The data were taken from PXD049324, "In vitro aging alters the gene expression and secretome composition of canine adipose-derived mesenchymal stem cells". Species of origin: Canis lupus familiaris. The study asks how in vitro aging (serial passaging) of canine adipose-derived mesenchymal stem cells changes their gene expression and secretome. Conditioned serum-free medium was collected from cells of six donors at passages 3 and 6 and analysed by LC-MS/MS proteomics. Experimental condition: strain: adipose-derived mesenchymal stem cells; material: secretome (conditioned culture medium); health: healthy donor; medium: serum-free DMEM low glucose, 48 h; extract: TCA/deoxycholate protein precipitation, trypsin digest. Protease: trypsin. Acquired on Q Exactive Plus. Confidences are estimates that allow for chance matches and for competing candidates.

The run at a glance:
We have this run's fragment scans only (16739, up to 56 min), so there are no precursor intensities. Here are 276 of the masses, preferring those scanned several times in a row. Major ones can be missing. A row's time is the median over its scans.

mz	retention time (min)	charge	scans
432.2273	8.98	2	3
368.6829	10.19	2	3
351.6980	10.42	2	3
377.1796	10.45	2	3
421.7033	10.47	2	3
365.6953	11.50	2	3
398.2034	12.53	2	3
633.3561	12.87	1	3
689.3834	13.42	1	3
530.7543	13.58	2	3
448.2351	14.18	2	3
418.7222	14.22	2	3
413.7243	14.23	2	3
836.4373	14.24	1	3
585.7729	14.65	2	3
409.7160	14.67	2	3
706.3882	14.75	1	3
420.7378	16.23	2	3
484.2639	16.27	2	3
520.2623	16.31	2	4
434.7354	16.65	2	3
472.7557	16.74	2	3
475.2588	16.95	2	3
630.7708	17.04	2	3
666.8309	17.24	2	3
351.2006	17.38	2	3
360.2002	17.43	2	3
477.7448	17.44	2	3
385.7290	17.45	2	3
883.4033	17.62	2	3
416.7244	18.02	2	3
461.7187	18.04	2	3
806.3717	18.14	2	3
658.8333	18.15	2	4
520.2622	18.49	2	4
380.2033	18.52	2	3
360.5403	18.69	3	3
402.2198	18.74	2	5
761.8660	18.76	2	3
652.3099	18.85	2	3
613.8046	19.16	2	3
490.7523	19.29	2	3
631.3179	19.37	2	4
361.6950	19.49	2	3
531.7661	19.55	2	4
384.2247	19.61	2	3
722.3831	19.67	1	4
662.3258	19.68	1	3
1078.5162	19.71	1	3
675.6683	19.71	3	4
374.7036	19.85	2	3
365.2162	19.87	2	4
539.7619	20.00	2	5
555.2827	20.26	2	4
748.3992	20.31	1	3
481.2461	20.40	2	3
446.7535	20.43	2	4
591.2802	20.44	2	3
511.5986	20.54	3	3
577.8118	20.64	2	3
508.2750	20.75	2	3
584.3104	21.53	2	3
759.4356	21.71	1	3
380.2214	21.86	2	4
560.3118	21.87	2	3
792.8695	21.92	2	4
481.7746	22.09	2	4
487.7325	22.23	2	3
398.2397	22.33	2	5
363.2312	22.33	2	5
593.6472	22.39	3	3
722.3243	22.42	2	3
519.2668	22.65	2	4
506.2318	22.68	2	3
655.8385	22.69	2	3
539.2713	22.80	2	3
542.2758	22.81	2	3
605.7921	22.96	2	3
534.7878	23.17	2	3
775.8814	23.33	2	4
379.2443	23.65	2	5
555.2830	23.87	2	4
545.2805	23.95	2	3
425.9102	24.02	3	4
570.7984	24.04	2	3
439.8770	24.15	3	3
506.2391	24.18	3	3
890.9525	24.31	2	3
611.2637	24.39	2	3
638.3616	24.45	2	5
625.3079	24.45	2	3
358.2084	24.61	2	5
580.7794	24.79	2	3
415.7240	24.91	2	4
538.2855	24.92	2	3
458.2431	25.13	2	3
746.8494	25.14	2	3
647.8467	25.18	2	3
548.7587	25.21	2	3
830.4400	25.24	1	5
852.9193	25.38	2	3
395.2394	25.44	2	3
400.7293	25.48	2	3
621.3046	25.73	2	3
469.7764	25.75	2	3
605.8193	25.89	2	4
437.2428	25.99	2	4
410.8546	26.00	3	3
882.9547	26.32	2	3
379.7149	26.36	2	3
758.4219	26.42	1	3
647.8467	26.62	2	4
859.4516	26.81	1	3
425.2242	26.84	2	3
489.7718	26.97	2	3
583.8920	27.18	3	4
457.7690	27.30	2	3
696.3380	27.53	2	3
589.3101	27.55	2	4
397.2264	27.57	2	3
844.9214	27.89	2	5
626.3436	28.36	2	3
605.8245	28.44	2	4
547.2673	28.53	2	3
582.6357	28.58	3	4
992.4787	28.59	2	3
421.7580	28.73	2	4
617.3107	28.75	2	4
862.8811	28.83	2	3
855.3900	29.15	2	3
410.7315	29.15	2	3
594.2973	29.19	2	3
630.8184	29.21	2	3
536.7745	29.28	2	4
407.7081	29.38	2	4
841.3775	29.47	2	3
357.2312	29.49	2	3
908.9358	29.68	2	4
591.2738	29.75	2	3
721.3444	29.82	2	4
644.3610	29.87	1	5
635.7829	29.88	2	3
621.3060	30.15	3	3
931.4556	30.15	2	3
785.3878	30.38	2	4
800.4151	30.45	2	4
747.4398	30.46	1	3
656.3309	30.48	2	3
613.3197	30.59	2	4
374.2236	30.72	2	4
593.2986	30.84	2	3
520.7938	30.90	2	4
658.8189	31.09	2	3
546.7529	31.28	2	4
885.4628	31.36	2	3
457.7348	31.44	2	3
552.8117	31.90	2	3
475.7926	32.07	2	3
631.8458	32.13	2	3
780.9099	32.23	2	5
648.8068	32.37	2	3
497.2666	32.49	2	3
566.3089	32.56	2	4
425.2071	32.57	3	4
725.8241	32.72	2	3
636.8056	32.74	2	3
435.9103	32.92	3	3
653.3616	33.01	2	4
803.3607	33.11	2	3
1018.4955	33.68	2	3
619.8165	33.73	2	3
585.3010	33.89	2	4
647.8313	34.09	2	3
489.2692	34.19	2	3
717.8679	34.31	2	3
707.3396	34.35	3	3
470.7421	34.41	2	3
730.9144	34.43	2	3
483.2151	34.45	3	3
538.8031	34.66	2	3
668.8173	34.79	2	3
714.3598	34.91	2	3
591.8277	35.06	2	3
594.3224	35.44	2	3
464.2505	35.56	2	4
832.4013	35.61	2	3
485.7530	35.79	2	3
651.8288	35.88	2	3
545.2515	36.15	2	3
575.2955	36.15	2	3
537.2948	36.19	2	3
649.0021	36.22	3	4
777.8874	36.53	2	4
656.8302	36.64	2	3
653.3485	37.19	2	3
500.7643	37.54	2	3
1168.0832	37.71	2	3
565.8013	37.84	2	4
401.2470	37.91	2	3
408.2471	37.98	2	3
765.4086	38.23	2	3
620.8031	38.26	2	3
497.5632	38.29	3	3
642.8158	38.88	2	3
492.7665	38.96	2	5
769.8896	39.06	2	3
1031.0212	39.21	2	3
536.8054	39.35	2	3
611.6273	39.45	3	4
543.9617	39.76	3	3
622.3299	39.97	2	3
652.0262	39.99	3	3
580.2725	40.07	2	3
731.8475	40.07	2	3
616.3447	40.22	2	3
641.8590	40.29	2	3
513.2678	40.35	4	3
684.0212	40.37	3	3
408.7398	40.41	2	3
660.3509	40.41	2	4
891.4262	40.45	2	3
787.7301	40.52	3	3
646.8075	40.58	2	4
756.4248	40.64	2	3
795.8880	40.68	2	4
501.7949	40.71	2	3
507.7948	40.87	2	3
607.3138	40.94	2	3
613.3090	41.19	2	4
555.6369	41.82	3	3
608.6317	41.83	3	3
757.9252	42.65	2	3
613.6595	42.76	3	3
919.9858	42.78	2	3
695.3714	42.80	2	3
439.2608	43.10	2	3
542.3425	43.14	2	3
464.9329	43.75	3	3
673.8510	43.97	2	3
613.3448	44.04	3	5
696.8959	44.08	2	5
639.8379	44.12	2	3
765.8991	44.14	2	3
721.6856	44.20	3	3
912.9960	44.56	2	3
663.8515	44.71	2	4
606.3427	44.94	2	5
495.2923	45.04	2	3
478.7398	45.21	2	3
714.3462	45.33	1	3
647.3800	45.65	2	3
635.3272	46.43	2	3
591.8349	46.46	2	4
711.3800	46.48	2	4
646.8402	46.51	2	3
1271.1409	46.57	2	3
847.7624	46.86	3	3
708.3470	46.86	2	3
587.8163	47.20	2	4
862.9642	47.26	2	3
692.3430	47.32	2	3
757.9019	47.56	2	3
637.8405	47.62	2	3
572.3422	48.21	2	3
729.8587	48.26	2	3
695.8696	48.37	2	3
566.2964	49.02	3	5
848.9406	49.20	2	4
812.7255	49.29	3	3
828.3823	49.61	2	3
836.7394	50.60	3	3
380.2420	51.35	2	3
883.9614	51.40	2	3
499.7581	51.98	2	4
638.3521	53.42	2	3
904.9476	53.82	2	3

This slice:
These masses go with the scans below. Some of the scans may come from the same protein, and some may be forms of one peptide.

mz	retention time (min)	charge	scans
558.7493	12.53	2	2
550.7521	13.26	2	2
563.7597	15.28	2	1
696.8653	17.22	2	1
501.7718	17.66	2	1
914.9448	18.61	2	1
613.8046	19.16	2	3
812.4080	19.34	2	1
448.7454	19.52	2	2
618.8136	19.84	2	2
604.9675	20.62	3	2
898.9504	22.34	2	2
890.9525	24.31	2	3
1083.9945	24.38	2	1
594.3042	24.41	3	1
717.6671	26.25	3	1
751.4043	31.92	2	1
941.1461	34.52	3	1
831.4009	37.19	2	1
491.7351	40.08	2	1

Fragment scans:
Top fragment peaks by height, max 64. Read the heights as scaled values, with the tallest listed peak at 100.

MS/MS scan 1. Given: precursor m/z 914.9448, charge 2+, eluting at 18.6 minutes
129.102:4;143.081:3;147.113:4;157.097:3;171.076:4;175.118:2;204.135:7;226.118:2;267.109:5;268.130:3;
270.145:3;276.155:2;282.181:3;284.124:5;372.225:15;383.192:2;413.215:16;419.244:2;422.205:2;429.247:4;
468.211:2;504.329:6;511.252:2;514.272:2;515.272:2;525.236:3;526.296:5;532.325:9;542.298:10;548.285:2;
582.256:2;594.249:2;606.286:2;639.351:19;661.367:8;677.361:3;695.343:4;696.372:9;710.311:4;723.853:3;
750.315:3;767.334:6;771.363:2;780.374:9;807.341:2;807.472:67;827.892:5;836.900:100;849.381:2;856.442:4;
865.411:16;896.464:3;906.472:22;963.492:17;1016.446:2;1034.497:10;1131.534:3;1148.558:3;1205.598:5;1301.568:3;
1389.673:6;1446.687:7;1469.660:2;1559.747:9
Fragment matches: [(129.102, "a2"), (143.081, "internal GP(+15.99)-28"), (147.113, "y1"), (157.097, "b2"), (171.076, "internal GP(+15.99)"), (204.135, "y2"), (226.118, "internal AGP"), (268.130, "internal P(+15.99)GP"), (270.145, "b3"), (284.124, "internal GP(+15.99)P(+15.99)"), (372.225, "y4"), (383.192, "b4"), (422.205, "b5-18"), (429.247, "y5"), (468.211, "internal P(+15.99)P(+15.99)GPS"), (542.298, "y6"), (606.286, "b7-18"), (639.351, "y7"), (695.343, "y16(2+)"), (696.372, "y8"), (723.853, "y17(2+)"), (771.363, "y18-18(2+)"), (780.374, "y18(2+)"), (827.892, "y19-18(2+)"), (836.900, "y19(2+)"), (849.381, "b10-17"), (865.411, "y20(2+)"), (906.472, "y10"), (963.492, "y11"), (1131.534, "y13-17"), (1148.558, "y13"), (1205.598, "y14"), (1389.673, "y16"), (1446.687, "y17"), (1559.747, "y18")]
Proposed peptide: VGP(+15.99)P(+15.99)GPSGNAGPP(+15.99)GPP(+15.99)GPAGK
Match confidence: medium, 65%
Other possibilities: VGP(+15.99)P(+15.99)GPSGNAGPP(+15.99)GP(+15.99)PGPAGK (very low, 5%); something unlisted (very low, 30%)
The site of the modification is ambiguous.
From: Collagen alpha-1(I) chain (COL1A1, Q9XSJ7), if the peptide is right

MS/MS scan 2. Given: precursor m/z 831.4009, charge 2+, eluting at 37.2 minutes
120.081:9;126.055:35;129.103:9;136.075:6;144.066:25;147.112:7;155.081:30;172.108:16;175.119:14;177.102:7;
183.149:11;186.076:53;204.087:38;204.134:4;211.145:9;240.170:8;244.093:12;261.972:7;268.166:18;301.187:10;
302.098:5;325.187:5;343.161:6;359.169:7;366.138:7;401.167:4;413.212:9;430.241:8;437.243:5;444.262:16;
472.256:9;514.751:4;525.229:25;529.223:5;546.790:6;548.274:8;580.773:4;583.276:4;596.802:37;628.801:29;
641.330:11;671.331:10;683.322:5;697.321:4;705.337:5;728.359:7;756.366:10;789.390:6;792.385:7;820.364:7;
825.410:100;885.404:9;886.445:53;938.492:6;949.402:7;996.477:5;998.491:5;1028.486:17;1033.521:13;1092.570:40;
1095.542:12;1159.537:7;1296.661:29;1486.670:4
Fragment matches: [(120.081, "imm(F)"), (129.103, "y1-18"), (144.066, "oxonium HexNAc fragment"), (147.112, "y1"), (155.081, "internal PG"), (177.102, "a2"), (183.149, "internal LP-28"), (186.076, "oxonium HexNAc-H2O"), (204.087, "oxonium HexNAc"), (204.134, "y2"), (211.145, "internal LP"), (268.166, "internal PGL"), (301.187, "y3"), (325.187, "internal GLPG"), (359.169, "b4"), (366.138, "oxonium HexHexNAc"), (413.212, "y9(2+)"), (444.262, "a5"), (472.256, "b5"), (525.229, "internal PGPSGE"), (546.790, "y12(2+)"), (671.331, "y7"), (728.359, "y8"), (825.410, "y9"), (938.492, "y10"), (996.477, "b11"), (1092.570, "y12"), (1296.661, "Y0")]
Proposed peptide: GFPGLPGPS(+365.13)GEPGK
Match confidence: fairly high, 90%
From: Collagen alpha-1(I) chain (COL1A1, Q9XSJ7)

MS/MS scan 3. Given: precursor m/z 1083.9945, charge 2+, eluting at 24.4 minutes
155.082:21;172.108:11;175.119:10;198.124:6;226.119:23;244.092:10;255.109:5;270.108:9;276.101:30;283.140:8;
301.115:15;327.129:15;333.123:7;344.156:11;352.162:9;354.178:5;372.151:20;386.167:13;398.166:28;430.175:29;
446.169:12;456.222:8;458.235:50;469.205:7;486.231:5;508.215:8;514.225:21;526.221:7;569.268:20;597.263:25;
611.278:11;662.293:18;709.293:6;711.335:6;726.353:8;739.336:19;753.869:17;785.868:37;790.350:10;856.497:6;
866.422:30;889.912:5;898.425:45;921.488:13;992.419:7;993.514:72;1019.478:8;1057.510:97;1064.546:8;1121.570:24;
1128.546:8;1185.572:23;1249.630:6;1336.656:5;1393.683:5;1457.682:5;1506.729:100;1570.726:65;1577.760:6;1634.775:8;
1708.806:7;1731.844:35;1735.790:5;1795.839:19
Fragment matches: [(155.082, "internal PG"), (175.119, "y1"), (226.119, "internal GAP"), (244.092, "b3"), (283.140, "internal GAPG"), (301.115, "b4"), (333.123, "internal QGM(+15.99)"), (344.156, "y3-17"), (354.178, "internal QGAP"), (372.151, "b5"), (386.167, "internal P(+15.99)GSQ"), (430.175, "internal QGM(+15.99)P"), (458.235, "y4"), (469.205, "b6"), (508.215, "b7-18"), (514.225, "internal P(+15.99)GSQGA"), (526.221, "b7"), (569.268, "a8"), (597.263, "b8"), (662.293, "y6"), (726.353, "y7-64"), (753.869, "y16-64(2+)"), (785.868, "y16(2+)"), (790.350, "y7"), (866.422, "y19-64(2+)"), (889.912, "y19-17(2+)"), (898.425, "y19(2+)"), (993.514, "y10-64"), (1057.510, "y10"), (1064.546, "y11-64"), (1121.570, "y12-64"), (1128.546, "y11"), (1185.572, "y12"), (1249.630, "y13-64"), (1336.656, "y14-64"), (1393.683, "y15-64"), (1457.682, "y15"), (1506.729, "y16-64"), (1570.726, "y16"), (1577.760, "y17-64"), (1731.844, "y19-64"), (1795.839, "y19")]
Proposed peptide: GDAGAPGAP(+15.99)GSQGAPGLQGM(+15.99)PGER
Match confidence: fairly high, 85%
Other possibilities: something unlisted (very low, 15%)
From: Collagen alpha-1(I) chain (COL1A1, Q9XSJ7)

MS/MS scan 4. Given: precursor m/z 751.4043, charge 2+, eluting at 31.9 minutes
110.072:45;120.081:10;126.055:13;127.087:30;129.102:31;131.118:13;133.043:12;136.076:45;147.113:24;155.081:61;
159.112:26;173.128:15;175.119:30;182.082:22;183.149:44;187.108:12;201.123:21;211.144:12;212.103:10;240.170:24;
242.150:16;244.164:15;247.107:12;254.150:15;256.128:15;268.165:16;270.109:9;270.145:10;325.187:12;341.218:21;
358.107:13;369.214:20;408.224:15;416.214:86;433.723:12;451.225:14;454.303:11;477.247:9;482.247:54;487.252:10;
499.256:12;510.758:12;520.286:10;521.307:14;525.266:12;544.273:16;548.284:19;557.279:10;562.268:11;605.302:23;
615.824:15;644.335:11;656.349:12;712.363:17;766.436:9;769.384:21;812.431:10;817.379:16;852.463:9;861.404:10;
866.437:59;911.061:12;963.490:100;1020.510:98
Fragment matches: [(127.087, "internal GP-28"), (129.102, "y1-18"), (147.113, "y1"), (155.081, "internal GP"), (183.149, "internal PI-28"), (211.144, "internal PI"), (244.164, "a3"), (254.150, "b3-18"), (256.128, "internal TGP"), (268.165, "internal GPI"), (270.109, "internal PGD"), (325.187, "internal GPIG"), (341.218, "a4"), (369.214, "b4"), (416.214, "y4"), (433.723, "y10(2+)"), (477.247, "internal PPGPAG"), (482.247, "y11(2+)"), (487.252, "y5"), (510.758, "y12(2+)"), (521.307, "b6-18"), (544.273, "y6"), (615.824, "y14(2+)"), (644.335, "y15(2+)"), (712.363, "y8"), (769.384, "y9"), (866.437, "y10"), (963.490, "y11"), (1020.510, "y12")]
Proposed peptide: LTGPIGPPGPAGAPGDK
Match confidence: high, 99%
From: Collagen alpha-1(I) chain (COL1A1, Q9XSJ7)

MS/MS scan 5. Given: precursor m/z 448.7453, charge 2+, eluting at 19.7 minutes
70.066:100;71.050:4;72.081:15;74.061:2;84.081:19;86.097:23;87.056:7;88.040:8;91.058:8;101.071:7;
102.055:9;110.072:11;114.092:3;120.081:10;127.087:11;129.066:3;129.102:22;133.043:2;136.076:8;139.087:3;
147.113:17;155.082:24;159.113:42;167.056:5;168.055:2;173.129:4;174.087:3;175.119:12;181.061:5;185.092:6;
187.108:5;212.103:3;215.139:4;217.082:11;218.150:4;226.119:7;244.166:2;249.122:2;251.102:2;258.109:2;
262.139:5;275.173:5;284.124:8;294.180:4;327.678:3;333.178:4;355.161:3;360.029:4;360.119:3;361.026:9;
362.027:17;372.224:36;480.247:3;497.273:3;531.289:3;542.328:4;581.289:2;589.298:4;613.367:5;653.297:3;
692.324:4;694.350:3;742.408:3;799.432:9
Fragment matches: [(70.066, "imm(P)"), (84.081, "imm(K-17)"), (86.097, "imm(L/I)"), (101.071, "internal AG-28"), (102.055, "imm(E)"), (127.087, "a2"), (129.066, "internal AG"), (129.102, "y1-18"), (147.113, "y1"), (155.082, "b2"), (218.150, "y2"), (226.119, "internal PGA"), (258.109, "internal GEA"), (275.173, "y3"), (284.124, "b3"), (355.161, "b4"), (372.224, "y4"), (542.328, "y6"), (613.367, "y7"), (742.408, "y8"), (799.432, "y9")]
Proposed peptide: PGEAGLPGAK
Match confidence: high, 99%
From: Collagen alpha-1(I) chain (COL1A1, Q9XSJ7)

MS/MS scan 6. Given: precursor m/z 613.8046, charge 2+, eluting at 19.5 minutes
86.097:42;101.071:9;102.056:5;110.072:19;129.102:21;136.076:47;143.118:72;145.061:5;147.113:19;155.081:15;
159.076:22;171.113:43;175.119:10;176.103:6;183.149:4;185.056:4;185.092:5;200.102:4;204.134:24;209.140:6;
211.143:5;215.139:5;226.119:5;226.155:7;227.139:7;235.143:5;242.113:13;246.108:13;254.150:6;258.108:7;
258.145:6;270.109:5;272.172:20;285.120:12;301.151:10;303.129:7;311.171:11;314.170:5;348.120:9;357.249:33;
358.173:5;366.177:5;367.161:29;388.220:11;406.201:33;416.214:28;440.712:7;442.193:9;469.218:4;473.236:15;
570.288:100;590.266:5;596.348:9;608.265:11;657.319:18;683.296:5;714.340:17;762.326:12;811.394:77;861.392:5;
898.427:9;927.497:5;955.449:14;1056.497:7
Fragment matches: [(86.097, "imm(L/I)"), (129.102, "y1-18"), (143.118, "a2"), (145.061, "internal GS"), (147.113, "y1"), (155.081, "internal PG"), (159.076, "internal TG"), (171.113, "b2"), (185.092, "internal SP"), (204.134, "y2"), (215.139, "internal LT"), (242.113, "internal GSP"), (246.108, "internal TGS"), (254.150, "b3-18"), (270.109, "internal GPD"), (301.151, "y3-18"), (311.171, "b4-18"), (367.161, "internal PGPD"), (388.220, "a5"), (406.201, "y9(2+)"), (416.214, "b5"), (440.712, "y10-18(2+)"), (469.218, "y11-18(2+)"), (473.236, "y5"), (570.288, "b7"), (657.319, "b8"), (714.340, "y8"), (811.394, "b10"), (898.427, "y10"), (955.449, "y11"), (1056.497, "y12")]
Proposed peptide: GLTGSPGSPGPDGK
Match confidence: high, 99%
From: Collagen alpha-1(I) chain (COL1A1, Q9XSJ7)

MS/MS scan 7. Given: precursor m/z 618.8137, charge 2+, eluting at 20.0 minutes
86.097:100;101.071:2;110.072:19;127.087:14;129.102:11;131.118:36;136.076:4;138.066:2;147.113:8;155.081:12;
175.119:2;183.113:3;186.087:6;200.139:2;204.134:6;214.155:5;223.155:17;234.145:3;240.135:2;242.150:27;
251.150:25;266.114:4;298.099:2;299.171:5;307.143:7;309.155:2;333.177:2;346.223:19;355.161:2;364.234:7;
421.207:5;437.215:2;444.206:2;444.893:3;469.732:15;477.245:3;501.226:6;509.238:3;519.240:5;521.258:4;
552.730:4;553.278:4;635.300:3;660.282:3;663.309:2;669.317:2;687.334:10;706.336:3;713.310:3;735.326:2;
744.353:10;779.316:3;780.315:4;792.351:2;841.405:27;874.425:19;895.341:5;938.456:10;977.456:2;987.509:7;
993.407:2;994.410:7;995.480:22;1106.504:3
Fragment matches: [(86.097, "imm(L/I)"), (101.071, "imm(Q)"), (127.087, "internal GP-28"), (129.102, "y1-18"), (147.113, "y1"), (155.081, "internal GP"), (186.087, "internal QG"), (204.134, "y2"), (214.155, "a2"), (242.150, "b2"), (299.171, "b3"), (309.155, "internal GPPG"), (333.177, "y3"), (355.161, "internal PAGE"), (421.207, "y9(2+)"), (444.206, "y4-18"), (469.732, "y10(2+)"), (477.245, "internal PPGPAG"), (501.226, "y5-18"), (509.238, "internal PGPAGE"), (519.240, "y5"), (669.317, "y7-18"), (687.334, "y7"), (744.353, "y8"), (841.405, "y9"), (938.456, "y10"), (995.480, "y11"), (1106.504, "y12-17")]
Proposed peptide: IQGPPGPAGEEGK
Match confidence: high, 99%
From: Collagen alpha-1(I) chain (COL1A1, Q9XSJ7)

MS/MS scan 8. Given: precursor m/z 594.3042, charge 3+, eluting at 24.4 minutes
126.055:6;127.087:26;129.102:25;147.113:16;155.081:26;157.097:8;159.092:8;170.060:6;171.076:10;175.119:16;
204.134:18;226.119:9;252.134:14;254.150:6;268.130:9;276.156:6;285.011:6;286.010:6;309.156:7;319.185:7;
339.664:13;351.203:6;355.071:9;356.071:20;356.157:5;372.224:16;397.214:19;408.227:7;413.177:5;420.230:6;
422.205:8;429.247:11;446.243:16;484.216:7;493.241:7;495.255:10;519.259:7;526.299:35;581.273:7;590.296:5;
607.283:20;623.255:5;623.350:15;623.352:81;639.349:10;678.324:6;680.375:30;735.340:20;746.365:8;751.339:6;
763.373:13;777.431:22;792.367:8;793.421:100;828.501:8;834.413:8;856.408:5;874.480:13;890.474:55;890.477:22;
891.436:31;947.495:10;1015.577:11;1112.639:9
Fragment matches: [(127.087, "internal GP-28"), (129.102, "a2"), (147.113, "y1"), (155.081, "internal GP"), (157.097, "b2"), (171.076, "internal P(+15.99)G"), (204.134, "y2"), (226.119, "internal AGP"), (252.134, "internal GPP"), (254.150, "b3"), (268.130, "internal GPP(+15.99)"), (309.156, "internal GPPG"), (351.203, "b4"), (356.157, "internal PSGN"), (372.224, "y4"), (397.214, "y9(2+)"), (408.227, "b5"), (422.205, "internal P(+15.99)GPPG"), (429.247, "y5"), (484.216, "internal PSGNAG"), (493.241, "internal PPGPSG"), (519.259, "internal PP(+15.99)GPPG"), (526.299, "y6"), (623.350, "y7"), (680.375, "y8"), (763.373, "b9"), (793.421, "y9"), (834.413, "b10"), (890.474, "y10"), (891.436, "b11"), (947.495, "y11")]
Proposed peptide: VGPPGPSGNAGPP(+15.99)GPPGPAGK
Match confidence: medium, 75%
Other possibilities: something unlisted (very low, 25%)
From: Collagen alpha-1(I) chain (COL1A1, Q9XSJ7), if the peptide is right

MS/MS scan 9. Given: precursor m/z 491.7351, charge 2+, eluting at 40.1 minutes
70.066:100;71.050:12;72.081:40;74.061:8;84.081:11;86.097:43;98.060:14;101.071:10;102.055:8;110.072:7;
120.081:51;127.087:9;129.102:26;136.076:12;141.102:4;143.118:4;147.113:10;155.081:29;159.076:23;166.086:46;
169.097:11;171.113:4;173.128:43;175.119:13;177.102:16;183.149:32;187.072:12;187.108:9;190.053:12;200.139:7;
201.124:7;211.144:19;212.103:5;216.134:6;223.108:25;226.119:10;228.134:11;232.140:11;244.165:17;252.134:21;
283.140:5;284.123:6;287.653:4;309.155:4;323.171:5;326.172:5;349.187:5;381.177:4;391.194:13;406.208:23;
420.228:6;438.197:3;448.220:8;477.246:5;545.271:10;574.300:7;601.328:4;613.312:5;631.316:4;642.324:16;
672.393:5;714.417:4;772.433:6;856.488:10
Fragment matches: [(70.066, "imm(P)"), (102.055, "imm(E)"), (120.081, "imm(F)"), (159.076, "a2"), (166.086, "y1"), (187.072, "b2"), (223.108, "y2"), (226.119, "internal GPA"), (252.134, "internal PGP"), (283.140, "internal GPAG"), (284.123, "b3"), (309.155, "internal GPPG"), (323.171, "internal PGPA"), (349.187, "internal PGPP"), (381.177, "internal EPGP"), (391.194, "y4"), (406.208, "internal PGPPG"), (438.197, "b5"), (448.220, "y5"), (477.246, "internal PPGPAG"), (545.271, "y6"), (642.324, "y7")]
Proposed peptide: GEPGPPGPAGF
Match confidence: high, 99%
From: Collagen alpha-1(I) chain (COL1A1, Q9XSJ7)

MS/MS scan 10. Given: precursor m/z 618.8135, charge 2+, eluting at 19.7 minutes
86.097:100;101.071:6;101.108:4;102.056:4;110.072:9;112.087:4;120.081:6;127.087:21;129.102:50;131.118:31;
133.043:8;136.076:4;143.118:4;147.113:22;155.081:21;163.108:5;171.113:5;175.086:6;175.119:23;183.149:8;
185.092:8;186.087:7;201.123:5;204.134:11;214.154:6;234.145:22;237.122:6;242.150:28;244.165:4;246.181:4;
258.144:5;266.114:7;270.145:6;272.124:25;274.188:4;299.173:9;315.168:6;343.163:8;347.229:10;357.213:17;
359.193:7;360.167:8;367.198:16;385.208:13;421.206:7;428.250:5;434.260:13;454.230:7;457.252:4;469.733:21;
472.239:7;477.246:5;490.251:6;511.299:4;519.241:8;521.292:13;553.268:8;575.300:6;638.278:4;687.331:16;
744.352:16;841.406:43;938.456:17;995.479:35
Same precursor as scan 7 and at about the same time. The peaks in common include scan 7's y5, y7, y8, y9, y9(2+), y10, y10(2+) and y11.
Fragment matches: [(86.097, "imm(L/I)"), (101.071, "imm(Q)"), (101.108, "imm(K)"), (102.056, "imm(E)"), (127.087, "internal GP-28"), (129.102, "y1-18"), (147.113, "y1"), (155.081, "internal GP"), (186.087, "internal QG"), (204.134, "y2"), (214.154, "a2"), (242.150, "b2"), (299.173, "b3"), (315.168, "y3-18"), (421.206, "y9(2+)"), (469.733, "y10(2+)"), (477.246, "internal PPGPAG"), (519.241, "y5"), (553.268, "y12-18(2+)"), (687.331, "y7"), (744.352, "y8"), (841.406, "y9"), (938.456, "y10"), (995.479, "y11")]
Proposed peptide: IQGPPGPAGEEGK
Match confidence: high, 99%
From: Collagen alpha-1(I) chain (COL1A1, Q9XSJ7)

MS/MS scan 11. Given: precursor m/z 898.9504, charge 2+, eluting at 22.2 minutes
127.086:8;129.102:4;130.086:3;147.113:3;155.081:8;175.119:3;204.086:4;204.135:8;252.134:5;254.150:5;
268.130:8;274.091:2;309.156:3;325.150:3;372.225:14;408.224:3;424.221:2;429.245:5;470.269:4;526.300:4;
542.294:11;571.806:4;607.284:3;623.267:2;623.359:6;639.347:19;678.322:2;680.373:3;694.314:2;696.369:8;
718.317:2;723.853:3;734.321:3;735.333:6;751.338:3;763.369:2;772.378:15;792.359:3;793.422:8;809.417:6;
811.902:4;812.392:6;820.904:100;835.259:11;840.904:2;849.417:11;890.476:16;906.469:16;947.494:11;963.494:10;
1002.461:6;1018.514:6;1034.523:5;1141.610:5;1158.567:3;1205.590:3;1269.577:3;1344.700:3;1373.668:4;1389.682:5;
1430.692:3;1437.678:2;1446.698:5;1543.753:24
Fragment matches: [(127.086, "internal GP-28"), (129.102, "a2"), (130.086, "y1-17"), (147.113, "y1"), (155.081, "internal GP"), (204.135, "y2"), (252.134, "internal GPP"), (254.150, "b3"), (268.130, "internal GPP(+15.99)"), (309.156, "internal GPPG"), (325.150, "internal GPP(+15.99)G"), (372.225, "y4"), (408.224, "b5"), (429.245, "y5"), (542.294, "y6"), (639.347, "y7"), (696.369, "y8"), (723.853, "y17(2+)"), (763.369, "b9"), (772.378, "y18(2+)"), (809.417, "y9"), (811.902, "y19-18(2+)"), (812.392, "y19-17(2+)"), (820.904, "y19(2+)"), (840.904, "y20-17(2+)"), (849.417, "y20(2+)"), (906.469, "y10"), (963.494, "y11"), (1034.523, "y12"), (1205.590, "y14"), (1389.682, "y16"), (1446.698, "y17"), (1543.753, "y18")]
Proposed peptide: VGPPGPSGNAGPP(+15.99)GPP(+15.99)GPAGK
Match confidence: medium, 65%
Other possibilities: something unlisted (very low, 35%)
From: Collagen alpha-1(I) chain (COL1A1, Q9XSJ7), if the peptide is right

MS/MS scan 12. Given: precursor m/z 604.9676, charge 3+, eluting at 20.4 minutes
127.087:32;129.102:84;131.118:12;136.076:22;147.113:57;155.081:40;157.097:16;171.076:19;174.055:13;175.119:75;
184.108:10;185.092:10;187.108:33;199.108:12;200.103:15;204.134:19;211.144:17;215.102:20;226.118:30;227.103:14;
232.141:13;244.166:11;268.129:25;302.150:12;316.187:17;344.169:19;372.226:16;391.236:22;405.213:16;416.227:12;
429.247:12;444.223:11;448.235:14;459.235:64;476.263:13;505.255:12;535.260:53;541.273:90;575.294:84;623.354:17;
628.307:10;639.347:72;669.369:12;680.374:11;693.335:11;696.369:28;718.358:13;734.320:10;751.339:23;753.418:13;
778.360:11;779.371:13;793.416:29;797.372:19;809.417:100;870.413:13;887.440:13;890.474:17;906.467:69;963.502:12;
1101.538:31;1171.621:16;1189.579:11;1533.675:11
Fragment matches: [(129.102, "a2"), (147.113, "y1"), (157.097, "b2"), (187.108, "y2-17"), (204.134, "y2"), (226.118, "internal AGP"), (268.129, "internal GPP(+15.99)"), (372.226, "y4"), (405.213, "y9(2+)"), (429.247, "y5"), (639.347, "y7"), (696.369, "y8"), (779.371, "b9"), (809.417, "y9"), (906.467, "y10"), (963.502, "y11")]
Proposed peptide: VGPP(+15.99)GPSGNAGPP(+15.99)GPP(+15.99)GPAGK
Match confidence: low, 60%
Other possibilities: something unlisted (low, 40%)
From: Collagen alpha-1(I) chain (COL1A1, Q9XSJ7), if the peptide is right

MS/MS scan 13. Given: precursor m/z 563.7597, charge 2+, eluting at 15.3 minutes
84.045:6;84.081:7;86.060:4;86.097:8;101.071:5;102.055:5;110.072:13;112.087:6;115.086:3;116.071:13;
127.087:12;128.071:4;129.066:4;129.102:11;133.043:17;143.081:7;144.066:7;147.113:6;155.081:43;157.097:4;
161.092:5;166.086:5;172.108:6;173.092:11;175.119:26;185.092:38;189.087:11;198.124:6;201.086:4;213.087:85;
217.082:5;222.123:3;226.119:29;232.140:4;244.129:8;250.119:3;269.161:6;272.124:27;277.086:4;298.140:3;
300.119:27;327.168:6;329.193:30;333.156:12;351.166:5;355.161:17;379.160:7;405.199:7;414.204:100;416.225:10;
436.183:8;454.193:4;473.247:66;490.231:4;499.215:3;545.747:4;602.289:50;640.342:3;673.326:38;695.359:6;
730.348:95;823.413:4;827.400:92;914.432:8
Fragment matches: [(84.045, "imm(E-18)"), (101.071, "internal GA-28"), (102.055, "imm(E)"), (112.087, "imm(R-17)"), (127.087, "internal PG-28"), (128.071, "a1"), (129.066, "internal GA"), (155.081, "internal PG"), (173.092, "internal AE-28"), (175.119, "y1"), (185.092, "a2"), (201.086, "internal AE"), (213.087, "b2"), (226.119, "internal PGA"), (232.140, "y2"), (272.124, "a3"), (300.119, "b3"), (329.193, "y3"), (355.161, "internal PGAE"), (379.160, "b4-18"), (405.199, "y9-18(2+)"), (414.204, "y9(2+)"), (416.225, "y4"), (436.183, "b5-18"), (454.193, "b5"), (473.247, "y5"), (499.215, "internal PGAEGS"), (602.289, "y6"), (673.326, "y7"), (730.348, "y8"), (827.400, "y9"), (914.432, "y10")]
Proposed peptide: (+26.02)-EGSPGAEGSPGR
Match confidence: fairly high, 85%
Other possibilities: something unlisted (very low, 15%)
From: Collagen alpha-1(I) chain (COL1A1, Q9XSJ7)

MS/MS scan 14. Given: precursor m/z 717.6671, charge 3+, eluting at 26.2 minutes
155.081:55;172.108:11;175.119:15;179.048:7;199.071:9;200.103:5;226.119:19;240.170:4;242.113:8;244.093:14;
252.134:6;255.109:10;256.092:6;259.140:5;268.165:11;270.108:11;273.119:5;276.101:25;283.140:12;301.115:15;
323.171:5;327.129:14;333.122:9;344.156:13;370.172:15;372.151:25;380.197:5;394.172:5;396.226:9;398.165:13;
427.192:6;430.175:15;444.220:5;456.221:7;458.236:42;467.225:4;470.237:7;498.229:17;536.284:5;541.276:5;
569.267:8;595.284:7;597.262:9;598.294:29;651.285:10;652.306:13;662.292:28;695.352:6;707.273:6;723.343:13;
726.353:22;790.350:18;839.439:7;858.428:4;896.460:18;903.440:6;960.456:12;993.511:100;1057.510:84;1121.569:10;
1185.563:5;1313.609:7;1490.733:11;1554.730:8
Compared with scan 3, the neutral mass is about 15.99 Da lighter. Shared peaks include scan 3's b5, b8, y1, y4, y6, y7, y10 and y12. Moved by the same mass: that scan's y16 to 1554.730.
Fragment matches: [(175.119, "y1"), (200.103, "internal AGA"), (226.119, "internal GAP"), (242.113, "internal PGS"), (244.093, "b3"), (268.165, "internal PGL"), (273.119, "a4"), (283.140, "internal GAPG"), (301.115, "b4"), (323.171, "internal PGAP"), (333.122, "internal QGM(+15.99)"), (344.156, "y3-17"), (370.172, "internal PGSQ"), (372.151, "b5"), (396.226, "internal PGLQ"), (427.192, "internal PGSQG"), (430.175, "internal QGM(+15.99)P"), (458.236, "y4"), (467.225, "internal PGAPGS"), (498.229, "internal PGSQGA"), (541.276, "y5-64"), (569.267, "a8"), (597.262, "b8"), (598.294, "y6-64"), (662.292, "y6"), (726.353, "y7-64"), (790.350, "y7"), (839.439, "y8-64"), (896.460, "y9-64"), (903.440, "y8"), (960.456, "y9"), (993.511, "y10-64"), (1057.510, "y10"), (1121.569, "y12-64"), (1185.563, "y12"), (1490.733, "y16-64"), (1554.730, "y16")]
Proposed peptide: GDAGAPGAPGSQGAPGLQGM(+15.99)PGER
Match confidence: high, 99%
From: Collagen alpha-1(I) chain (COL1A1, Q9XSJ7)

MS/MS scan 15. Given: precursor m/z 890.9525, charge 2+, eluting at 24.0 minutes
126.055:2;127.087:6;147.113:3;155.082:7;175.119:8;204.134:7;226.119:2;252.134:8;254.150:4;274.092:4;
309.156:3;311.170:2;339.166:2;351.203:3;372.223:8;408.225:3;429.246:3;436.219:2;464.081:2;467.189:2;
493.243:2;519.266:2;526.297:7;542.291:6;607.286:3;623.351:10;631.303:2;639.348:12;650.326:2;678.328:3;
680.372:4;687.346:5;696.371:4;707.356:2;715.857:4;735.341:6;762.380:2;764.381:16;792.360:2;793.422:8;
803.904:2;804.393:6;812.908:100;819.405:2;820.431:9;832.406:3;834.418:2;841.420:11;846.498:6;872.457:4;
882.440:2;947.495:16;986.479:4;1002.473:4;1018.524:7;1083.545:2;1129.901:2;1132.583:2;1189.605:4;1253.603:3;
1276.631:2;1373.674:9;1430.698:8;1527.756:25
Fragment matches: [(127.087, "internal GP-28"), (147.113, "y1"), (155.082, "internal GP"), (204.134, "y2"), (226.119, "internal AGP"), (252.134, "internal GPP"), (254.150, "b3"), (309.156, "internal GPPG"), (339.166, "internal PGPS"), (351.203, "b4"), (372.223, "y4"), (408.225, "b5"), (429.246, "y5"), (436.219, "internal PPGPS"), (493.243, "internal PPGPSG"), (526.297, "y6"), (623.351, "y7"), (680.372, "y8"), (687.346, "y16(2+)"), (715.857, "y17(2+)"), (764.381, "y18(2+)"), (793.422, "y9"), (803.904, "y19-18(2+)"), (804.393, "y19-17(2+)"), (812.908, "y19(2+)"), (832.406, "y20-18(2+)"), (834.418, "b10"), (841.420, "y20(2+)"), (882.440, "precursor-17(2+)"), (947.495, "y11"), (1018.524, "y12"), (1132.583, "y13"), (1189.605, "y14"), (1276.631, "y15"), (1373.674, "y16"), (1430.698, "y17"), (1527.756, "y18")]
Proposed peptide: VGPPGPSGNAGPP(+15.99)GPPGPAGK
Match confidence: low, 45%
Other possibilities: VGPPGPSGNAGPPGPP(+15.99)GPAGK (very low, 25%); something unlisted (very low, 30%)
The site of the modification is ambiguous.
From: Collagen alpha-1(I) chain (COL1A1, Q9XSJ7), if the peptide is right

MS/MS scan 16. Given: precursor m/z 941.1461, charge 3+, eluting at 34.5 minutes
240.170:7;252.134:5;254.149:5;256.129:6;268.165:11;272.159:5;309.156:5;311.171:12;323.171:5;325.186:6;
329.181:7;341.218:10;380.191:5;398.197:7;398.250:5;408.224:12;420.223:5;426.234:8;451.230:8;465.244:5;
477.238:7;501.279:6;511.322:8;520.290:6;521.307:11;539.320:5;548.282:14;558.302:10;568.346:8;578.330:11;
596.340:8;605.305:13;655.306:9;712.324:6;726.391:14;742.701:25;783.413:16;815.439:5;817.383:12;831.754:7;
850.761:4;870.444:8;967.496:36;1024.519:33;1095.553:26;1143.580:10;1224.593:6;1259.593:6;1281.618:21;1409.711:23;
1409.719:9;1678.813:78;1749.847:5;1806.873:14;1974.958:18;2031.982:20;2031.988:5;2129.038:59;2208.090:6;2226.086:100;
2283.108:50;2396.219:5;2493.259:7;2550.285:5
Compared with scan 4, the neutral mass is about 1319.62 Da heavier. Moved by the same mass: that scan's y5 to 1806.873 (y21 here), y8 to 2031.982 (y24 here), y11 to 2283.108 (y27 here).
Fragment matches: [(252.134, "internal GPP"), (254.149, "b3-18"), (256.129, "internal TGP"), (268.165, "internal GPI"), (272.159, "b3"), (309.156, "internal GPPG"), (311.171, "b4-18"), (323.171, "internal PGPA"), (325.186, "internal GPIG"), (329.181, "b4"), (380.191, "internal PGPAG"), (408.224, "b5-18"), (420.223, "internal PPGPA"), (426.234, "b5"), (451.230, "internal PGPAGA"), (501.279, "y5"), (511.322, "a6"), (521.307, "b6-18"), (539.320, "b6"), (548.282, "y13(2+)"), (558.302, "y6"), (568.346, "a7"), (578.330, "b7-18"), (596.340, "b7"), (726.391, "y8"), (783.413, "y9"), (850.761, "y30(3+)"), (870.444, "y10"), (967.496, "y11"), (1024.519, "y12"), (1095.553, "y13"), (1224.593, "y14"), (1281.618, "y15"), (1409.711, "y16"), (1678.813, "y19"), (1749.847, "y20"), (1806.873, "y21"), (1974.958, "y23"), (2031.982, "y24"), (2129.038, "y25"), (2208.090, "y26-18"), (2226.086, "y26"), (2283.108, "y27"), (2396.219, "y28"), (2493.259, "y29"), (2550.285, "y30")]
Proposed peptide: GLTGPIGPPGPAGAPGDKGEAGPSGPAGPTGAR
Match confidence: high, 99%
From: Collagen alpha-1(I) chain (COL1A1, Q9XSJ7)

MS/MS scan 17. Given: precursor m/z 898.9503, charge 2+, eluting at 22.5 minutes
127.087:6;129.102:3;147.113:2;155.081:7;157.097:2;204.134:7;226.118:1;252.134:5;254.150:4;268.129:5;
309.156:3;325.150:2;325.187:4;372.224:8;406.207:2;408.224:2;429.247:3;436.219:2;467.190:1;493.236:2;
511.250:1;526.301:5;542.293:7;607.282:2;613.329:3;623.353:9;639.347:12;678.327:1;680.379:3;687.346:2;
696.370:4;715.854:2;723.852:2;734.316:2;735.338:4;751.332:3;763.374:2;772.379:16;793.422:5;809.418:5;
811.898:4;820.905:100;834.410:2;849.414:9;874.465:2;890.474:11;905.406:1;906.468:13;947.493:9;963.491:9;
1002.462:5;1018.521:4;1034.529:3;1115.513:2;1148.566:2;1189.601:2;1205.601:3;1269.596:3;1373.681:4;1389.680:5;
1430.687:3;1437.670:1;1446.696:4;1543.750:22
Fragment matches: [(127.087, "internal GP-28"), (129.102, "a2"), (147.113, "y1"), (155.081, "internal GP"), (157.097, "b2"), (204.134, "y2"), (226.118, "internal AGP"), (252.134, "internal GPP"), (254.150, "b3"), (268.129, "internal GPP(+15.99)"), (309.156, "internal GPPG"), (325.150, "internal GPP(+15.99)G"), (372.224, "y4"), (408.224, "b5"), (429.247, "y5"), (436.219, "internal PPGPS"), (542.293, "y6"), (639.347, "y7"), (696.370, "y8"), (723.852, "y17(2+)"), (763.374, "b9"), (772.379, "y18(2+)"), (809.418, "y9"), (811.898, "y19-18(2+)"), (820.905, "y19(2+)"), (834.410, "b10"), (849.414, "y20(2+)"), (906.468, "y10"), (963.491, "y11"), (1034.529, "y12"), (1148.566, "y13"), (1205.601, "y14"), (1389.680, "y16"), (1446.696, "y17"), (1543.750, "y18")]
Proposed peptide: VGPPGPSGNAGPP(+15.99)GPP(+15.99)GPAGK
Match confidence: medium, 65%
Other possibilities: VGPPGPSGNAGP(+15.99)PGPP(+15.99)GPAGK (very low, 5%); something unlisted (very low, 30%)
The site of the modification is ambiguous.
From: Collagen alpha-1(I) chain (COL1A1, Q9XSJ7), if the peptide is right

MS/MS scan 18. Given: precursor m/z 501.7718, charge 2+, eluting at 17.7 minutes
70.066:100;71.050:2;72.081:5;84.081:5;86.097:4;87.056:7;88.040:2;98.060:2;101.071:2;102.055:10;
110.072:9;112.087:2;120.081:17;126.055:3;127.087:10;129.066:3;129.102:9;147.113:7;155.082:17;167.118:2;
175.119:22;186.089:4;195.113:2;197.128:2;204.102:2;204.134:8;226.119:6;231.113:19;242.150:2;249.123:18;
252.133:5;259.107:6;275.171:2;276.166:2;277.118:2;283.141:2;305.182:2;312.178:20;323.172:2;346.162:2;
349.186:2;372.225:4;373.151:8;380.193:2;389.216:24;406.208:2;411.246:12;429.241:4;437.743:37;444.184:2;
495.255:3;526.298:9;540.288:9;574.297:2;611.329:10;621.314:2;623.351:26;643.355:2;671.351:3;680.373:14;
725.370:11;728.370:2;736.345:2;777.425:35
Fragment matches: [(70.066, "imm(P)"), (84.081, "imm(K-17)"), (101.071, "a2"), (127.087, "internal GP-28"), (129.066, "b2"), (129.102, "y1-18"), (147.113, "y1"), (155.082, "internal GP"), (167.118, "internal PP-28"), (195.113, "internal PP"), (204.134, "y2"), (226.119, "b3"), (252.133, "internal GPP"), (275.171, "y3"), (283.141, "internal GPAG"), (312.178, "y7(2+)"), (323.172, "b4"), (349.186, "internal PPGP"), (372.225, "y4"), (380.193, "b5"), (389.216, "y9(2+)"), (406.208, "internal PGPPG"), (429.241, "y5"), (437.743, "y10(2+)"), (526.298, "y6"), (574.297, "b7"), (623.351, "y7"), (680.373, "y8"), (728.370, "b9"), (777.425, "y9")]
Proposed peptide: AGPPGPPGPAGK
Match confidence: high, 99%
From: Collagen alpha-1(I) chain (COL1A1, Q9XSJ7)

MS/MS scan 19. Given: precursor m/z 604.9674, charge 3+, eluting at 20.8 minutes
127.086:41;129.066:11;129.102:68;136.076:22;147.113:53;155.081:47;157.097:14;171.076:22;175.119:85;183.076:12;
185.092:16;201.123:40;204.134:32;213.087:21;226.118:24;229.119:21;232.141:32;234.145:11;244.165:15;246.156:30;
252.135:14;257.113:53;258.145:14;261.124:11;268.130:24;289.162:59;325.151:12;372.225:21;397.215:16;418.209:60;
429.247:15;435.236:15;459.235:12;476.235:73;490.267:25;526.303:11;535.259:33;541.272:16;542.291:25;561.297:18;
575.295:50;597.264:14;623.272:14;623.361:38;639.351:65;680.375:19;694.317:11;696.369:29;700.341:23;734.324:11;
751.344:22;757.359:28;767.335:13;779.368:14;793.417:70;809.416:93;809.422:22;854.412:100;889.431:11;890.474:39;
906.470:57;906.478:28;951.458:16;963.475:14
Against scan 18, this peptide measures about 810.35 Da heavier. Shared peaks include that scan's y1, y2, y4 and y5.
Fragment matches: [(129.102, "a2"), (147.113, "y1"), (157.097, "b2"), (204.134, "y2"), (226.118, "internal AGP"), (258.145, "y3-17"), (268.130, "internal GPP(+15.99)"), (325.151, "internal GPP(+15.99)G"), (372.225, "y4"), (429.247, "y5"), (542.291, "y6"), (639.351, "y7"), (696.369, "y8"), (779.368, "b9"), (809.416, "y9"), (906.470, "y10")]
Proposed peptide: VGPP(+15.99)GPSGNAGPP(+15.99)GPP(+15.99)GPAGK
Match confidence: low, 50%
Other possibilities: VGPP(+15.99)GPSGNAGP(+15.99)PGPP(+15.99)GPAGK (very low, 5%); VGP(+15.99)PGPSGNAGPP(+15.99)GPP(+15.99)GPAGK (very low, 5%); something unlisted (low, 40%)
The site of the modification is ambiguous.
From: Collagen alpha-1(I) chain (COL1A1, Q9XSJ7), if the peptide is right

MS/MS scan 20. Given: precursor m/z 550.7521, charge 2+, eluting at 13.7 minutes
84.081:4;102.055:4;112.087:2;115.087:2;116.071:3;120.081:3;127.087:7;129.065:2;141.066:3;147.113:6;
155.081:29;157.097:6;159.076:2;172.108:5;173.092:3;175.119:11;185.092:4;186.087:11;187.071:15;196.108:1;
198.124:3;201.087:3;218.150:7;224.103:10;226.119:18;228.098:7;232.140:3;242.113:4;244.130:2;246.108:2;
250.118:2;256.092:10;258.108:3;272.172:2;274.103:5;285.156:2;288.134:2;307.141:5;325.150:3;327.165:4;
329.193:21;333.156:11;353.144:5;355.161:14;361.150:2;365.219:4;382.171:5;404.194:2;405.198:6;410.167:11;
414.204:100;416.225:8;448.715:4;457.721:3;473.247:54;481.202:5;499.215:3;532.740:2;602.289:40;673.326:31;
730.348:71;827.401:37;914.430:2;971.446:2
Compared with scan 13, the neutral mass is about 26.02 Da lighter. Shared peaks include that scan's y4, y5, y6, y7, y8, y9, y9(2+) and y10. Shifted by that mass: scan 13's b2 to 187.071, b3 to 274.103.
Fragment matches: [(102.055, "a1"), (112.087, "imm(R-17)"), (127.087, "internal PG-28"), (129.065, "internal GA"), (155.081, "internal PG"), (157.097, "internal SP-28"), (159.076, "a2"), (173.092, "internal AE-28"), (175.119, "y1"), (185.092, "internal SP"), (187.071, "b2"), (201.087, "internal AE"), (224.103, "internal GSP-18"), (226.119, "internal PGA"), (232.140, "y2"), (242.113, "internal GSP"), (246.108, "a3"), (256.092, "b3-18"), (258.108, "internal GAE"), (274.103, "b3"), (329.193, "y3"), (353.144, "b4-18"), (355.161, "internal PGAE"), (405.198, "y9-18(2+)"), (410.167, "b5-18"), (414.204, "y9(2+)"), (416.225, "y4"), (448.715, "y10-18(2+)"), (457.721, "y10(2+)"), (473.247, "y5"), (481.202, "b6-18"), (499.215, "b6"), (602.289, "y6"), (673.326, "y7"), (730.348, "y8"), (827.401, "y9"), (914.430, "y10"), (971.446, "y11")]
Proposed peptide: EGSPGAEGSPGR
Match confidence: high, 99%
From: Collagen alpha-1(I) chain (COL1A1, Q9XSJ7)

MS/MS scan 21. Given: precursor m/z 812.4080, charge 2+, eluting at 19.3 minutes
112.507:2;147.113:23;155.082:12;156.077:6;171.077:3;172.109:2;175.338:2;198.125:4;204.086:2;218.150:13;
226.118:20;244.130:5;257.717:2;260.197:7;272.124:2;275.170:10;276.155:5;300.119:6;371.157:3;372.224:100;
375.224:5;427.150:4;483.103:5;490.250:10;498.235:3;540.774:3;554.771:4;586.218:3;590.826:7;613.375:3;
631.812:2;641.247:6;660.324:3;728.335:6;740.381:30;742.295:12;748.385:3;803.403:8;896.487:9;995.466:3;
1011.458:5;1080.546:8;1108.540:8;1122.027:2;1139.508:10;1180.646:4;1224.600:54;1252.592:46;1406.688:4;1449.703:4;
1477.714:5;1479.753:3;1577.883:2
Relative to scan 5, the neutral mass is about 727.33 Da heavier. Recurring here: scan 5's y1, y2, y3, y4 and y7. Shifted by that mass: scan 5's b3 to 1011.458 (b11 here).
Fragment matches: [(147.113, "y1"), (155.082, "internal PG"), (171.077, "internal P(+15.99)G"), (218.150, "y2"), (226.118, "internal PGA"), (275.170, "y3"), (300.119, "internal P(+15.99)GE"), (371.157, "internal P(+15.99)GEA"), (372.224, "y4"), (590.826, "y13(2+)"), (613.375, "y7"), (728.335, "b8"), (740.381, "y16(2+)"), (803.403, "precursor-18(2+)"), (896.487, "y10"), (1011.458, "b11"), (1139.508, "b13"), (1180.646, "y13"), (1224.600, "a14"), (1252.592, "b14"), (1449.703, "a17"), (1477.714, "b17"), (1479.753, "y16")]
Proposed peptide: GSP(+15.99)GEAGRPGEAGLPGAK
Match confidence: medium, 70%
Other possibilities: something unlisted (very low, 30%)
From: Collagen alpha-1(I) chain (COL1A1, Q9XSJ7), if the peptide is right

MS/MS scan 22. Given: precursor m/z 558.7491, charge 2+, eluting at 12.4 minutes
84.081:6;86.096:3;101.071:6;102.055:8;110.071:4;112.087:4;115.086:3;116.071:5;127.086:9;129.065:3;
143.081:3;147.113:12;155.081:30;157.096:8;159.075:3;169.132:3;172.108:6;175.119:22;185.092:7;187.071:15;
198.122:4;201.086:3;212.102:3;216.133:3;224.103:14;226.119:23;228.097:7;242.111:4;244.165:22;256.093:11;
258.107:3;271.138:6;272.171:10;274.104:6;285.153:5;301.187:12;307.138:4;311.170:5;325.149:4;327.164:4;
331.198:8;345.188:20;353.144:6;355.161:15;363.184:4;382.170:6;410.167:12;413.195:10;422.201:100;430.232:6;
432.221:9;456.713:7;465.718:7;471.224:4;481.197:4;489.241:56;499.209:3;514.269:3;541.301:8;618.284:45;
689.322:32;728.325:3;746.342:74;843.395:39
Against scan 20, this peptide measures about 15.99 Da heavier. Shared peaks include that scan's b2, b3 and y1. Moved by the same mass: that scan's y3 to 345.188, y4 to 432.221, y5 to 489.241, y6 to 618.284, y7 to 689.322.
Fragment matches: [(101.071, "internal GA-28"), (102.055, "a1"), (112.087, "imm(R-17)"), (127.086, "internal PG-28"), (129.065, "internal GA"), (155.081, "internal PG"), (157.096, "internal SP-28"), (159.075, "a2"), (175.119, "y1"), (185.092, "internal SP"), (187.071, "b2"), (201.086, "internal AE"), (224.103, "internal GSP-18"), (226.119, "internal PGA"), (242.111, "internal GSP"), (256.093, "b3-18"), (258.107, "internal GAE"), (274.104, "b3"), (345.188, "y3"), (353.144, "b4-18"), (355.161, "internal PGAE"), (410.167, "b5-18"), (413.195, "y9-18(2+)"), (422.201, "y9(2+)"), (432.221, "y4"), (456.713, "y10-18(2+)"), (465.718, "y10(2+)"), (489.241, "y5"), (618.284, "y6"), (689.322, "y7"), (746.342, "y8"), (843.395, "y9")]
Proposed peptide: EGSPGAEGSP(+15.99)GR
Match confidence: medium, 75%
Other possibilities: something unlisted (very low, 25%)
From: Collagen alpha-1(I) chain (COL1A1, Q9XSJ7), if the peptide is right

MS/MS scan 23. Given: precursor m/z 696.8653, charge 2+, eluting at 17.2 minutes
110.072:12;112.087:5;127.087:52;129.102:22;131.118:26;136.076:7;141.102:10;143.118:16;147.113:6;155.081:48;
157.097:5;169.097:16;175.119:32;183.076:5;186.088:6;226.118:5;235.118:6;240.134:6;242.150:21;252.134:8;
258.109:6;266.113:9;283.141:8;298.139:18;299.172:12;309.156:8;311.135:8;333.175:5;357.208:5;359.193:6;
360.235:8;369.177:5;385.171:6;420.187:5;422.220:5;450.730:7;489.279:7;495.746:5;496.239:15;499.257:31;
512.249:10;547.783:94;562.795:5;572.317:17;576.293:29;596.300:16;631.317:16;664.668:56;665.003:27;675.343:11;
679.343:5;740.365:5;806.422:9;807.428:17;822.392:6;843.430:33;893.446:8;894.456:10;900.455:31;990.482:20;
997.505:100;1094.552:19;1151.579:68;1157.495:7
Against scan 7, this peptide measures about 156.10 Da heavier. The peaks in common include scan 7's b2 and b3. Moved by the same mass: scan 7's y2 to 360.235 (y3 here), y3 to 489.279 (y4 here), y5 to 675.343 (y6 here), y7 to 843.430 (y8 here), y8 to 900.455 (y9 here).
Fragment matches: [(112.087, "imm(R-17)"), (127.087, "internal GP-28"), (141.102, "internal PA-28"), (155.081, "internal GP"), (169.097, "internal PA"), (175.119, "y1"), (186.088, "internal QG"), (226.118, "internal GPA"), (242.150, "b2"), (252.134, "internal GPP"), (258.109, "internal AGE"), (283.141, "internal QGP"), (299.172, "b3"), (309.156, "internal GPPG"), (360.235, "y3"), (422.220, "y8(2+)"), (450.730, "y9(2+)"), (489.279, "y4"), (499.257, "y10(2+)"), (547.783, "y11(2+)"), (576.293, "y12(2+)"), (631.317, "y13-18(2+)"), (675.343, "y6"), (843.430, "y8"), (900.455, "y9"), (997.505, "y10"), (1094.552, "y11"), (1151.579, "y12")]
Proposed peptide: IQGPPGPAGEEGKR
Match confidence: high, 99%
From: Collagen alpha-1(I) chain (COL1A1, Q9XSJ7)

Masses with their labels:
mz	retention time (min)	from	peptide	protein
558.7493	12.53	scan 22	EGSPGAEGSP(+15.99)GR (uncertain)	COL1A1, if the peptide is right
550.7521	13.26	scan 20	EGSPGAEGSPGR	COL1A1
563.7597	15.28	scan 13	(+26.02)-EGSPGAEGSPGR	COL1A1
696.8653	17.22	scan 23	IQGPPGPAGEEGKR	COL1A1
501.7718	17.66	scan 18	AGPPGPPGPAGK	COL1A1
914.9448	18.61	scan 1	VGP(+15.99)P(+15.99)GPSGNAGPP(+15.99)GPP(+15.99)GPAGK (uncertain)	COL1A1, if the peptide is right
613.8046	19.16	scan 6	GLTGSPGSPGPDGK	COL1A1
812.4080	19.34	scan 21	GSP(+15.99)GEAGRPGEAGLPGAK (uncertain)	COL1A1, if the peptide is right
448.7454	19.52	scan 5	PGEAGLPGAK	COL1A1
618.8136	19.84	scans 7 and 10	IQGPPGPAGEEGK	COL1A1
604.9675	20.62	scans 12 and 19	VGPP(+15.99)GPSGNAGPP(+15.99)GPP(+15.99)GPAGK (uncertain)	COL1A1, if the peptide is right
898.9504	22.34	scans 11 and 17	VGPPGPSGNAGPP(+15.99)GPP(+15.99)GPAGK (uncertain)	COL1A1, if the peptide is right
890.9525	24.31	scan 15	VGPPGPSGNAGPP(+15.99)GPPGPAGK (only a guess)	COL1A1, if the peptide is right
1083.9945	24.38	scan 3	GDAGAPGAP(+15.99)GSQGAPGLQGM(+15.99)PGER	COL1A1
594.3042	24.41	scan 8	VGPPGPSGNAGPP(+15.99)GPPGPAGK (uncertain)	COL1A1, if the peptide is right
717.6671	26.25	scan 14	GDAGAPGAPGSQGAPGLQGM(+15.99)PGER	COL1A1
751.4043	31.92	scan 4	LTGPIGPPGPAGAPGDK	COL1A1
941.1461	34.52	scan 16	GLTGPIGPPGPAGAPGDKGEAGPSGPAGPTGAR	COL1A1
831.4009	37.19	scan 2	GFPGLPGPS(+365.13)GEPGK	COL1A1
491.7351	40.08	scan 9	GEPGPPGPAGF	COL1A1

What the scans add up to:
- Scans 2, 3, 4, 5, 6, 7, 9, 10, 13, 14, 16, 18, 20 and 23: 11 peptides of Collagen alpha-1(I) chain (COL1A1, Q9XSJ7). These scans cover residues 452-465, 525-548, 706-729, 760-792, 799-809, 888-899, 967-980 and 1011-1022 of its 1460 residues. Scans 1, 8, 11, 12, 15, 17, 19, 21 and 22 may belong here too.